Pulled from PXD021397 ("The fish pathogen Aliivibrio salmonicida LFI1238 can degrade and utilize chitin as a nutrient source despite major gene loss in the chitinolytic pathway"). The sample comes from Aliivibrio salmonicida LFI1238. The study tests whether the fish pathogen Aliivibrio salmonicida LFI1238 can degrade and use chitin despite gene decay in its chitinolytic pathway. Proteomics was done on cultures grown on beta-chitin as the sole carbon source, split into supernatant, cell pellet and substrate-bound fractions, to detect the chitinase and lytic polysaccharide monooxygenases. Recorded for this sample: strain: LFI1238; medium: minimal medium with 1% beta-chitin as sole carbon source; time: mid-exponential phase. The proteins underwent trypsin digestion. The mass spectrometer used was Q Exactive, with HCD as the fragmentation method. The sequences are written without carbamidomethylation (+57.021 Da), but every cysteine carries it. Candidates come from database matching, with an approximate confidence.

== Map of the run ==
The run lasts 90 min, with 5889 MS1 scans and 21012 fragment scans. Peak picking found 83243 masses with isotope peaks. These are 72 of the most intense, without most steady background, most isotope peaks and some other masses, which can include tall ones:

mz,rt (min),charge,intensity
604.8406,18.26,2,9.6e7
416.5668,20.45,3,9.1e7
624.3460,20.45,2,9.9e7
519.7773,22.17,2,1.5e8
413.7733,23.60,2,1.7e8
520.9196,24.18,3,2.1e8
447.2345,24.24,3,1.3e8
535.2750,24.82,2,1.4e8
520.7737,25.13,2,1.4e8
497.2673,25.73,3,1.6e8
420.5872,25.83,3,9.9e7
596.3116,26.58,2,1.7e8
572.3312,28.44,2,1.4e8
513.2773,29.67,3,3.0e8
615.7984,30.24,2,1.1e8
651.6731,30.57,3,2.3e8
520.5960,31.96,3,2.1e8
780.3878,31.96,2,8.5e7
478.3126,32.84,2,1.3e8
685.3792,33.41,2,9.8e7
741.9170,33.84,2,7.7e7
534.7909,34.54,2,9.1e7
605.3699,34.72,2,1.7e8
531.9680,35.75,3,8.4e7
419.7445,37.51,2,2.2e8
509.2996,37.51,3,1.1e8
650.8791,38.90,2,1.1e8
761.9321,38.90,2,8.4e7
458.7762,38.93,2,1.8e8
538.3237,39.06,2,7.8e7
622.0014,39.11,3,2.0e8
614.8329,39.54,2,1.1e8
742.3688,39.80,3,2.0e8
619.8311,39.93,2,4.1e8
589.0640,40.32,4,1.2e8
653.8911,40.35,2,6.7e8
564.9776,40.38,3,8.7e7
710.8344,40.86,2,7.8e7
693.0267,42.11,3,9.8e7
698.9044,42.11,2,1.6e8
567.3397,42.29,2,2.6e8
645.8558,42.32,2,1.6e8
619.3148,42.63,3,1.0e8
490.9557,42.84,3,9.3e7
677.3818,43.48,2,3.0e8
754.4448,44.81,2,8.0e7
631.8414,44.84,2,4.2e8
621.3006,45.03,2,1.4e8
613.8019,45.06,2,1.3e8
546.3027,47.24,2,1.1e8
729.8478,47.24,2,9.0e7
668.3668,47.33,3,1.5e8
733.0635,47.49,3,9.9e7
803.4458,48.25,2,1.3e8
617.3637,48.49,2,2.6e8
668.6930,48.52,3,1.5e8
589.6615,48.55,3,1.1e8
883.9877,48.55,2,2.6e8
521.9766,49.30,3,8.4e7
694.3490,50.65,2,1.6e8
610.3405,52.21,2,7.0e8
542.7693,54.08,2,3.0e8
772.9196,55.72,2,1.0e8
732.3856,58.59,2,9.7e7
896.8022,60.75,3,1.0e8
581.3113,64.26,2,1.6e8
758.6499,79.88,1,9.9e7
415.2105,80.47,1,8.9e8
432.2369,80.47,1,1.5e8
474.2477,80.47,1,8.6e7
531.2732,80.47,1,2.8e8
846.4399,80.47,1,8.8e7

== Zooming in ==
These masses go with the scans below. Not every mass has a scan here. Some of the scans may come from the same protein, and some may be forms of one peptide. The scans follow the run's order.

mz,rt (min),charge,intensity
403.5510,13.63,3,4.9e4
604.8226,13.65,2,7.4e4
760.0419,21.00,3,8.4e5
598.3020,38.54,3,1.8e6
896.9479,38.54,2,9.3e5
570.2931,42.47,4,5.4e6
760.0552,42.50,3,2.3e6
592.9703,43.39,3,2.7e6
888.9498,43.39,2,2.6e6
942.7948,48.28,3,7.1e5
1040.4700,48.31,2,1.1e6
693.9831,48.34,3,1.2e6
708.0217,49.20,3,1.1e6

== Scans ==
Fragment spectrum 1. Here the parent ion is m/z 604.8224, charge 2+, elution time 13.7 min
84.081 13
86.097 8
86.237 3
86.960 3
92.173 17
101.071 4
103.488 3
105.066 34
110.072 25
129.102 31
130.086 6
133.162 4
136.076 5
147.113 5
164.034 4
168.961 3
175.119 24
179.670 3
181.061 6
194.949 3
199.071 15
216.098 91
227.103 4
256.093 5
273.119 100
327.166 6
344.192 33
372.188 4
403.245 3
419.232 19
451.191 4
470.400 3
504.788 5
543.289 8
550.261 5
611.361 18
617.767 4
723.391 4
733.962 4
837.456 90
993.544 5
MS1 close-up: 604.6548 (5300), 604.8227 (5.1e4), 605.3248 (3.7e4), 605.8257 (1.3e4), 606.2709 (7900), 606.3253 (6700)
Best hit: SQGVPESHVIR (confidence 99%)
Fragment ions:
84.081 13 ?
86.097 8 imm. L/I
86.237 3 ?
86.960 3 ?
92.173 17 ?
101.071 4 imm. Q
103.488 3 ?
105.066 34 ?
110.072 25 imm. H
129.102 31 ?
130.086 6 ?
133.162 4 ?
136.076 5 ?
147.113 5 ?
164.034 4 ?
168.961 3 ?
175.119 24 y1
179.670 3 ?
181.061 6 ?
194.949 3 ?
199.071 15 b2-NH3
216.098 91 b2
227.103 4 int. PE
256.093 5 b3-NH3
273.119 100 b3
327.166 6 ?
344.192 33 a4
372.188 4 b4
403.245 3 ?
419.232 19 y7++
451.191 4 int. PESH
470.400 3 ?
504.788 5 ?
543.289 8 ?
550.261 5 int. PESHV
611.361 18 y5
617.767 4 ?
723.391 4 ?
733.962 4 ?
837.456 90 y7
993.544 5 y9

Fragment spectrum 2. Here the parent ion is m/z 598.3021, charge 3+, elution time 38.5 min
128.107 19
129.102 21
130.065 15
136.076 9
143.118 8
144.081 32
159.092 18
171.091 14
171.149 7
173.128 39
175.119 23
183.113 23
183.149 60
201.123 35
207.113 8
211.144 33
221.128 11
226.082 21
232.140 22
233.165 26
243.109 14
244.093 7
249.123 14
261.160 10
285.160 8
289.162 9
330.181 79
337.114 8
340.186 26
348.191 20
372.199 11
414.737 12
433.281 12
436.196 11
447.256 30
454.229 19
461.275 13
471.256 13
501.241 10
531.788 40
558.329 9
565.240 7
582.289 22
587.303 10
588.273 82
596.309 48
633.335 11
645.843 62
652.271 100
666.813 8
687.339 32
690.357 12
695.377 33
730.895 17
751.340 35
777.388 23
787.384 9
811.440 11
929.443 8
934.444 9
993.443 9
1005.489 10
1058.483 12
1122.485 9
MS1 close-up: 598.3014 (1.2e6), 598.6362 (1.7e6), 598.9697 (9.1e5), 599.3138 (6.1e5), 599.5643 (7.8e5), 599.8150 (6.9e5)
Best hit: VTFLPIENQVSEM[Oxidation]NR (confidence 99%)
Fragment ions:
128.107 19 ?
129.102 21 ?
130.065 15 ?
136.076 9 ?
143.118 8 ?
144.081 32 ?
159.092 18 ?
171.091 14 ?
171.149 7 ?
173.128 39 a2
175.119 23 y1
183.113 23 b2-H2O
183.149 60 ?
201.123 35 b2
207.113 8 ?
211.144 33 ?
221.128 11 ?
226.082 21 ?
232.140 22 ?
233.165 26 ?
243.109 14 ?
244.093 7 ?
249.123 14 ?
261.160 10 ?
285.160 8 ?
289.162 9 y2
330.181 79 b3-H2O
337.114 8 ?
340.186 26 int. PIE
348.191 20 b3
372.199 11 y3-CH4SO
414.737 12 ?
433.281 12 a4
436.196 11 y3
447.256 30 ?
454.229 19 int. PIEN
461.275 13 b4
471.256 13 ?
501.241 10 y4-CH4SO
531.788 40 ?
558.329 9 b5
565.240 7 y4
582.289 22 int. PIENQ
587.303 10 ?
588.273 82 y5-CH4SO
596.309 48 ?
633.335 11 ?
645.843 62 ?
652.271 100 y5
666.813 8 y11++
687.339 32 y6-CH4SO
690.357 12 ?
695.377 33 ?
730.895 17 ?
751.340 35 y6
777.388 23 ?
787.384 9 ?
811.440 11 ?
929.443 8 y8-CH4SO
934.444 9 ?
993.443 9 y8
1005.489 10 ?
1058.483 12 y9-CH4SO
1122.485 9 y9

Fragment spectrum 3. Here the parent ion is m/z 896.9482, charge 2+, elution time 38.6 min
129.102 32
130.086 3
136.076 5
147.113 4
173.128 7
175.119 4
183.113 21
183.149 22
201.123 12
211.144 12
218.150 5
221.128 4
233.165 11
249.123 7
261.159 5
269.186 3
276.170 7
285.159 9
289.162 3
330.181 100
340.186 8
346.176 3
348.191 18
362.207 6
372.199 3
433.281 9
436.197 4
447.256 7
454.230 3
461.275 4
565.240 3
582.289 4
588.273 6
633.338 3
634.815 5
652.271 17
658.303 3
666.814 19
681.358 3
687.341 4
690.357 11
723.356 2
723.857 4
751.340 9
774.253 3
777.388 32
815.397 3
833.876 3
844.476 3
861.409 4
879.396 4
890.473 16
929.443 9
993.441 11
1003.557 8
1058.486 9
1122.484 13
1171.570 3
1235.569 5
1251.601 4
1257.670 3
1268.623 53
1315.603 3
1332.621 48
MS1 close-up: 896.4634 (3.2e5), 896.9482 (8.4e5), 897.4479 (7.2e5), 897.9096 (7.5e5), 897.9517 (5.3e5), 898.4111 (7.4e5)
The same neutral mass as scan 2, at another charge and at about the same time. Shared peaks include that scan's y2, y3, y4, y5, y6, y8, y9 and y11++.
Best hit: VTFLPIENQVSEM[Oxidation]NR (confidence 99%)
Fragment ions:
129.102 32 ?
130.086 3 ?
136.076 5 ?
147.113 4 ?
173.128 7 a2
175.119 4 y1
183.113 21 b2-H2O
183.149 22 int. LP-CO
201.123 12 b2
211.144 12 int. LP
218.150 5 ?
221.128 4 int. TF-CO
233.165 11 int. FL-CO
249.123 7 int. TF
261.159 5 int. FL
269.186 3 ?
276.170 7 ?
285.159 9 ?
289.162 3 y2
330.181 100 b3-H2O
340.186 8 int. PIE
346.176 3 ?
348.191 18 b3
362.207 6 int. TFL
372.199 3 y3-CH4SO
433.281 9 a4
436.197 4 y3
447.256 7 ?
454.230 3 int. PIEN
461.275 4 b4
565.240 3 y4
582.289 4 int. PIENQ
588.273 6 y5-CH4SO
633.338 3 ?
634.815 5 y11-CH4SO++
652.271 17 y5
658.303 3 y11-NH3++
666.814 19 y11++
681.358 3 int. PIENQV
687.341 4 y6-CH4SO
690.357 11 ?
723.356 2 y12++
723.857 4 y12++ isotope
751.340 9 y6
774.253 3 ?
777.388 32 ?
815.397 3 y7-CH4SO
833.876 3 ?
844.476 3 ?
861.409 4 ?
879.396 4 y7
890.473 16 ?
929.443 9 y8-CH4SO
993.441 11 y8
1003.557 8 ?
1058.486 9 y9-CH4SO
1122.484 13 y9
1171.570 3 y10-CH4SO
1235.569 5 y10
1251.601 4 ?
1257.670 3 ?
1268.623 53 y11-CH4SO
1315.603 3 y11-NH3
1332.621 48 y11

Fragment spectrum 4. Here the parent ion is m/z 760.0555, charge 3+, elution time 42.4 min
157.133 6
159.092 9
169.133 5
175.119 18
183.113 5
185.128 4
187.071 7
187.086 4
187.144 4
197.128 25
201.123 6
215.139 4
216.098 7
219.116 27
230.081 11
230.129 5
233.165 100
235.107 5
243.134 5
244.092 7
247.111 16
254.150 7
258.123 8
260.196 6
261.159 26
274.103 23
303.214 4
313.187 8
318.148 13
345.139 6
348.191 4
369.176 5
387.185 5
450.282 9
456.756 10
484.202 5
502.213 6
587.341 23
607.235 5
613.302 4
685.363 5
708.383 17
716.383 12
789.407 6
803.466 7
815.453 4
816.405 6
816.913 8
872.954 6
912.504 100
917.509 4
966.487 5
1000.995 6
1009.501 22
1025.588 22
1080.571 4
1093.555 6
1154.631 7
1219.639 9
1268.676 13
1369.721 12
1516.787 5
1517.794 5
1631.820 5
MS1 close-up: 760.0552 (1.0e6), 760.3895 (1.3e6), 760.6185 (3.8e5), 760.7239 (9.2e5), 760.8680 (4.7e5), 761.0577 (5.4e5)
Best hit: FLSGELDFTNELPVEHFKR (confidence 99%)
Fragment ions:
157.133 6 ?
159.092 9 ?
169.133 5 int. PV-CO
175.119 18 y1
183.113 5 int. LS-H2O
185.128 4 ?
187.071 7 int. GE
187.086 4 ?
187.144 4 ?
197.128 25 int. PV
201.123 6 int. LS
215.139 4 int. EL-CO
216.098 7 int. TN
219.116 27 ?
230.081 11 ?
230.129 5 ?
233.165 100 a2
235.107 5 ?
243.134 5 int. EL
244.092 7 int. NE
247.111 16 ?
254.150 7 ?
258.123 8 ?
260.196 6 ?
261.159 26 b2
274.103 23 int. SGE
303.214 4 y2
313.187 8 ?
318.148 13 ?
345.139 6 int. TNE
348.191 4 b3
369.176 5 ?
387.185 5 int. LSGE
450.282 9 y3
456.756 10 y7++
484.202 5 ?
502.213 6 ?
587.341 23 y4
607.235 5 ?
613.302 4 ?
685.363 5 y11++
708.383 17 ?
716.383 12 y5
789.407 6 ?
803.466 7 ?
815.453 4 y6
816.405 6 y13++
816.913 8 y13++ isotope
872.954 6 y14++
912.504 100 y7
917.509 4 ?
966.487 5 ?
1000.995 6 y17-NH3++
1009.501 22 y17++
1025.588 22 y8
1080.571 4 ?
1093.555 6 ?
1154.631 7 y9
1219.639 9 ?
1268.676 13 y10
1369.721 12 y11
1516.787 5 y12
1517.794 5 y12 isotope
1631.820 5 y13

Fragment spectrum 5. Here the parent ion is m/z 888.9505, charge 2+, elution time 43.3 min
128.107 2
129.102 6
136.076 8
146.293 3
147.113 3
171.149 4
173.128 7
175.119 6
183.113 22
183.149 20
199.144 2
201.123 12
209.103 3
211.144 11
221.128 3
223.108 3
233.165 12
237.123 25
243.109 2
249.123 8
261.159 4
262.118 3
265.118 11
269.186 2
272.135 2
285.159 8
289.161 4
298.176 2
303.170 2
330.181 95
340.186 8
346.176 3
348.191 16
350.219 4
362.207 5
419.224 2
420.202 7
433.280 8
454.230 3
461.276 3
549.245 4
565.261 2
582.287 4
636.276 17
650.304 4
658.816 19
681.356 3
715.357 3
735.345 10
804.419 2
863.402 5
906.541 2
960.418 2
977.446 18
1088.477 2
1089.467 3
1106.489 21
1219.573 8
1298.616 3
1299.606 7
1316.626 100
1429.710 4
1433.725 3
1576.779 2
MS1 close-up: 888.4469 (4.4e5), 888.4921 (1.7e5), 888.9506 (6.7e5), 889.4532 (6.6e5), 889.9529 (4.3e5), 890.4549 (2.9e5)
Against scan 3, this peptide measures about 16.00 Da lighter. Shared peaks include scan 3's b2, b3, b4, y1 and y2. Moved by the same mass: that scan's y3 to 420.202, y4 to 549.245, y5 to 636.276, y6 to 735.345, y7 to 863.402.
Best hit: VTFLPIENQVSEMNR (confidence 99%)
Fragment ions:
128.107 2 ?
129.102 6 ?
136.076 8 ?
146.293 3 ?
147.113 3 ?
171.149 4 ?
173.128 7 a2
175.119 6 y1
183.113 22 b2-H2O
183.149 20 int. LP-CO
199.144 2 ?
201.123 12 b2
209.103 3 ?
211.144 11 int. LP
221.128 3 int. TF-CO
223.108 3 ?
233.165 12 int. FL-CO
237.123 25 ?
243.109 2 int. NQ
249.123 8 int. TF
261.159 4 int. FL
262.118 3 ?
265.118 11 ?
269.186 2 ?
272.135 2 y2-NH3
285.159 8 ?
289.161 4 y2
298.176 2 ?
303.170 2 ?
330.181 95 b3-H2O
340.186 8 int. PIE
346.176 3 ?
348.191 16 b3
350.219 4 ?
362.207 5 int. TFL
419.224 2 ?
420.202 7 y3
433.280 8 a4
454.230 3 int. PIEN
461.276 3 b4
549.245 4 y4
565.261 2 ?
582.287 4 int. PIENQ
636.276 17 y5
650.304 4 y11-NH3++
658.816 19 y11++
681.356 3 int. PIENQV
715.357 3 y12++
735.345 10 y6
804.419 2 ?
863.402 5 y7
906.541 2 ?
960.418 2 y8-NH3
977.446 18 y8
1088.477 2 y9-H2O
1089.467 3 y9-NH3
1106.489 21 y9
1219.573 8 y10
1298.616 3 y11-H2O
1299.606 7 y11-NH3
1316.626 100 y11
1429.710 4 y12
1433.725 3 ?
1576.779 2 y13

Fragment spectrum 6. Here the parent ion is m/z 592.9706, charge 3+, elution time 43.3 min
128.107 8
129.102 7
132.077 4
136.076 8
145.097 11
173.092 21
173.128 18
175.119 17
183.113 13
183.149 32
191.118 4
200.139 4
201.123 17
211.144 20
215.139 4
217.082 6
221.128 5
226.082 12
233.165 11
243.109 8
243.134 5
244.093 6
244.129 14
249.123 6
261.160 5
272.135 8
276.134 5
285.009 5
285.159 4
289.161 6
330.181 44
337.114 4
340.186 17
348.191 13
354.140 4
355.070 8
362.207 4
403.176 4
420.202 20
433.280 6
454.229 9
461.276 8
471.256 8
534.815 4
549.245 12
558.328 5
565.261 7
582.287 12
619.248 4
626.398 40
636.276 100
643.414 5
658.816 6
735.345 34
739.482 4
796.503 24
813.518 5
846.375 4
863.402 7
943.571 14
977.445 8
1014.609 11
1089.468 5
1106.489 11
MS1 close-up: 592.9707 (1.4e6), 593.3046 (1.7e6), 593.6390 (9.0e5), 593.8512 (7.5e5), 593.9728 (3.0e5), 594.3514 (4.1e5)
The same neutral mass as scan 5, in a different charge state and at about the same time. The peaks in common include scan 5's y3, y4, y5, y6, y7, y8, y9 and y11++.
Best hit: VTFLPIENQVSEMNR (confidence 99%)
Fragment ions:
128.107 8 ?
129.102 7 ?
132.077 4 ?
136.076 8 ?
145.097 11 ?
173.092 21 ?
173.128 18 a2
175.119 17 y1
183.113 13 b2-H2O
183.149 32 int. LP-CO
191.118 4 ?
200.139 4 ?
201.123 17 b2
211.144 20 int. LP
215.139 4 int. IE-CO
217.082 6 int. SE
221.128 5 int. TF-CO
226.082 12 int. EN-H2O
233.165 11 int. FL-CO
243.109 8 int. NQ
243.134 5 int. IE
244.093 6 int. EN
244.129 14 ?
249.123 6 int. TF
261.160 5 int. FL
272.135 8 y2-NH3
276.134 5 ?
285.009 5 ?
285.159 4 ?
289.161 6 y2
330.181 44 b3-H2O
337.114 4 ?
340.186 17 int. PIE
348.191 13 b3
354.140 4 ?
355.070 8 ?
362.207 4 int. TFL
403.176 4 y3-NH3
420.202 20 y3
433.280 6 a4
454.229 9 int. PIEN
461.276 8 b4
471.256 8 ?
534.815 4 ?
549.245 12 y4
558.328 5 b5
565.261 7 ?
582.287 12 int. PIENQ
619.248 4 y5-NH3
626.398 40 ?
636.276 100 y5
643.414 5 ?
658.816 6 y11++
735.345 34 y6
739.482 4 ?
796.503 24 ?
813.518 5 ?
846.375 4 y7-NH3
863.402 7 y7
943.571 14 ?
977.445 8 y8
1014.609 11 ?
1089.468 5 y9-NH3
1106.489 11 y9
Probable second peptide in the scan: TAAFGLPLIQR (2+, m/z 593.85): 173.092 -> b2 | 244.129 -> b3 | 626.398 -> y5 | 739.482 -> y6 | 796.503 -> y7 | 943.571 -> y8 | 1014.609 -> y9

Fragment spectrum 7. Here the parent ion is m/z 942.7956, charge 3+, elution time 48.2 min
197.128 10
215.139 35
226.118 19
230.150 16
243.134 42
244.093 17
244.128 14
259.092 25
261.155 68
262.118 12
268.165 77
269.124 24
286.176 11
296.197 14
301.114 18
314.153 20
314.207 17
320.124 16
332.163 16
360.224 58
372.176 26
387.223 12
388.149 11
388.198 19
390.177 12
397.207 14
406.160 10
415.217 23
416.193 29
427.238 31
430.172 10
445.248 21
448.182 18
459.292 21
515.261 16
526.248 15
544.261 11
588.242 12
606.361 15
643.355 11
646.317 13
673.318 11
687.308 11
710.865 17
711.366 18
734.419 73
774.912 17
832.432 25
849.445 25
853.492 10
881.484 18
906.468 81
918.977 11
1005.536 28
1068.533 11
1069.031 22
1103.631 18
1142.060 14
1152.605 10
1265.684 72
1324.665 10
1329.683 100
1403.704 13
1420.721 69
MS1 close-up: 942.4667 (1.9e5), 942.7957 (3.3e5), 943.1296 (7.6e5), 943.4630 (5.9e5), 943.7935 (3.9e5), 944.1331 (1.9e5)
Best hit: ATIEEFGDQWTKPGNFVGN[Deamidated]GAFVVNK (confidence 99%)
Fragment ions:
197.128 10 int. TI-H2O
215.139 35 int. TI
226.118 19 ?
230.150 16 y4++
243.134 42 int. IE
244.093 17 int. DQ
244.128 14 y2-NH3
259.092 25 int. EE
261.155 68 y2
262.118 12 int. NF
268.165 77 b3-H2O
269.124 24 int. PGN
286.176 11 b3
296.197 14 ?
301.114 18 int. GDQ
314.153 20 ?
314.207 17 ?
320.124 16 int. FGD
332.163 16 ?
360.224 58 y3
372.176 26 int. IEE
387.223 12 a4
388.149 11 int. EEF-H2O
388.198 19 ?
390.177 12 ?
397.207 14 b4-H2O
406.160 10 int. EEF
415.217 23 b4
416.193 29 int. QWT
427.238 31 ?
430.172 10 int. DQW
445.248 21 ?
448.182 18 int. FGDQ
459.292 21 y4
515.261 16 int. PGNFV
526.248 15 b5-H2O
544.261 11 b5
588.242 12 ?
606.361 15 y5
643.355 11 ?
646.317 13 ?
673.318 11 b6-H2O
687.308 11 ?
710.865 17 y14++
711.366 18 y14++ isotope
734.419 73 y7
774.912 17 y15++
832.432 25 ?
849.445 25 y8
853.492 10 ?
881.484 18 ?
906.468 81 y9
918.977 11 ?
1005.536 28 y10
1068.533 11 y20++
1069.031 22 y20++ isotope
1103.631 18 ?
1142.060 14 y21++
1152.605 10 y11
1265.684 72 ?
1324.665 10 ?
1329.683 100 ?
1403.704 13 y14-NH3
1420.721 69 y14

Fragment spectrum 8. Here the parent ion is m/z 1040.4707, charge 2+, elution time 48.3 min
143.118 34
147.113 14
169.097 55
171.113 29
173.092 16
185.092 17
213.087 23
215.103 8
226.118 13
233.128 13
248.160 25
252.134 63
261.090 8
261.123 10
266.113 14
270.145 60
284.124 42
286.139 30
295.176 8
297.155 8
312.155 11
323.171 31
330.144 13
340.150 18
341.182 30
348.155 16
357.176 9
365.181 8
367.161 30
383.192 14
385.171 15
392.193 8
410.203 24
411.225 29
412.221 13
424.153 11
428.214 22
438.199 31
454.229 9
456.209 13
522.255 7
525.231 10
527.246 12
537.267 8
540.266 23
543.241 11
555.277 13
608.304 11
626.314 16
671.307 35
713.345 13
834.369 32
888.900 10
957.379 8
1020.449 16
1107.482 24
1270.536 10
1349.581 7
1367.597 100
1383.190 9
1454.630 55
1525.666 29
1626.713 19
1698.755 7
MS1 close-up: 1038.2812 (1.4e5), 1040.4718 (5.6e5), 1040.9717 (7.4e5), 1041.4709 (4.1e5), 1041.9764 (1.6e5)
Best hit: AVDPATASPYSWYMEYTK (confidence 99%)
Fragment ions:
143.118 34 a2
147.113 14 y1
169.097 55 int. PA
171.113 29 b2
173.092 16 int. AT
185.092 17 int. SP
213.087 23 int. DP
215.103 8 int. VD
226.118 13 ?
233.128 13 int. PY-CO
248.160 25 y2
252.134 63 int. PAT-H2O
261.090 8 int. ME
261.123 10 int. PY
266.113 14 ?
270.145 60 int. PAT
284.124 42 int. DPA
286.139 30 b3
295.176 8 ?
297.155 8 ?
312.155 11 int. VDP
323.171 31 ?
330.144 13 int. SPY-H2O
340.150 18 ?
341.182 30 int. PATA
348.155 16 int. SPY
357.176 9 int. TASP
365.181 8 b4-H2O
367.161 30 ?
383.192 14 b4
385.171 15 int. DPAT
392.193 8 ?
410.203 24 ?
411.225 29 y3
412.221 13 ?
424.153 11 int. YME
428.214 22 int. PATAS
438.199 31 ?
454.229 9 b5
456.209 13 ?
522.255 7 y4-H2O
525.231 10 ?
527.246 12 ?
537.267 8 b6-H2O
540.266 23 y4
543.241 11 ?
555.277 13 b6
608.304 11 b7-H2O
626.314 16 b7
671.307 35 y5
713.345 13 b8
834.369 32 y6
888.900 10 y15-H2O++
957.379 8 ?
1020.449 16 y7
1107.482 24 y8
1270.536 10 y9
1349.581 7 y10-H2O
1367.597 100 y10
1383.190 9 ?
1454.630 55 y11
1525.666 29 y12
1626.713 19 y13
1698.755 7 ?

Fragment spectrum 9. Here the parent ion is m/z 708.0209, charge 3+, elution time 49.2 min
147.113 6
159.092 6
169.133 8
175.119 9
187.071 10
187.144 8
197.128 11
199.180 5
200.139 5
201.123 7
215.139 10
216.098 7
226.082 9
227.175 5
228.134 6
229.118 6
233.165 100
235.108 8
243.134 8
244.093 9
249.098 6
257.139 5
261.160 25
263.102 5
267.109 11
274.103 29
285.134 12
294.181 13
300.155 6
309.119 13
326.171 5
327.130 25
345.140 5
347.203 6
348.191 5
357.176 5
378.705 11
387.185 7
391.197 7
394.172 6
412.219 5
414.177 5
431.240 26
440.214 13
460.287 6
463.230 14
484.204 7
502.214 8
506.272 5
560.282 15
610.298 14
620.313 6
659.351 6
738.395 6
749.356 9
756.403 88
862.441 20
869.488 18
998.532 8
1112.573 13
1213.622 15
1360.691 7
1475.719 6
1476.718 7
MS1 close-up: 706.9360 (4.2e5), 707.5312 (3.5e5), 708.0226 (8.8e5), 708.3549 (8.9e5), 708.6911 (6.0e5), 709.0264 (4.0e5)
Compared with scan 4, the neutral mass is about 156.10 Da lighter. The peaks in common include scan 4's b2 and b3. Shifted by that mass: that scan's y2 to 147.113 (y1 here), y3 to 294.181 (y2 here), y4 to 431.240 (y3 here), y5 to 560.282 (y4 here), y6 to 659.351 (y5 here).
Best hit: FLSGELDFTNELPVEHFK (confidence 99%)
Fragment ions:
147.113 6 y1
159.092 6 ?
169.133 8 int. PV-CO
175.119 9 ?
187.071 10 int. GE
187.144 8 ?
197.128 11 int. PV
199.180 5 ?
200.139 5 ?
201.123 7 int. LS
215.139 10 int. EL-CO
216.098 7 int. TN
226.082 9 int. NE-H2O
227.175 5 ?
228.134 6 ?
229.118 6 int. LD
233.165 100 a2
235.108 8 int. DF-CO
243.134 8 int. EL
244.093 9 int. NE
249.098 6 int. EH-H2O
257.139 5 int. HF-CO
261.160 25 b2
263.102 5 int. DF
267.109 11 int. EH
274.103 29 int. SGE
285.134 12 int. HF
294.181 13 y2
300.155 6 int. GEL
309.119 13 ?
326.171 5 int. PVE
327.130 25 int. TNE-H2O
345.140 5 int. TNE
347.203 6 ?
348.191 5 b3
357.176 5 int. NEL
378.705 11 y6++
387.185 7 int. LSGE
391.197 7 ?
394.172 6 ?
412.219 5 ?
414.177 5 int. EHF
431.240 26 y3
440.214 13 ?
460.287 6 ?
463.230 14 int. PVEH
484.204 7 ?
502.214 8 ?
506.272 5 ?
560.282 15 y4
610.298 14 int. PVEHF
620.313 6 ?
659.351 6 y5
738.395 6 y6-H2O
749.356 9 ?
756.403 88 y6
862.441 20 ?
869.488 18 y7
998.532 8 y8
1112.573 13 y9
1213.622 15 y10
1360.691 7 y11
1475.719 6 y12
1476.718 7 y12 isotope

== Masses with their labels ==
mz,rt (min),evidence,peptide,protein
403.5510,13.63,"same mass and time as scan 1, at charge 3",SQGVPESHVIR,oppA
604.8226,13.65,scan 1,SQGVPESHVIR,oppA
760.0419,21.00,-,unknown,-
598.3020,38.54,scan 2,VTFLPIENQVSEM[Oxidation]NR,oppA
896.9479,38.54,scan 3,VTFLPIENQVSEM[Oxidation]NR,oppA
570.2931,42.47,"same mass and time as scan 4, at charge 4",FLSGELDFTNELPVEHFKR,oppA
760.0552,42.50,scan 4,FLSGELDFTNELPVEHFKR,oppA
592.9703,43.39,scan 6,VTFLPIENQVSEMNR,oppA
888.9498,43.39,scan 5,VTFLPIENQVSEMNR,oppA
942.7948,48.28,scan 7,ATIEEFGDQWTKPGNFVGN[Deamidated]GAFVVNK,oppA
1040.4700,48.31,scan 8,AVDPATASPYSWYMEYTK,oppA
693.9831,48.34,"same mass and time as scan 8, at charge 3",AVDPATASPYSWYMEYTK,oppA
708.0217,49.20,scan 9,FLSGELDFTNELPVEHFK,oppA

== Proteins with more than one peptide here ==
- Scans 1, 2, 3, 4, 5, 6, 7, 8 and 9: 6 peptides of Oligopeptide transport system permease protein B (oppA, B6EH49). These scans cover residues 69-79, 138-155, 208-233 and 259-292 of its 554 residues.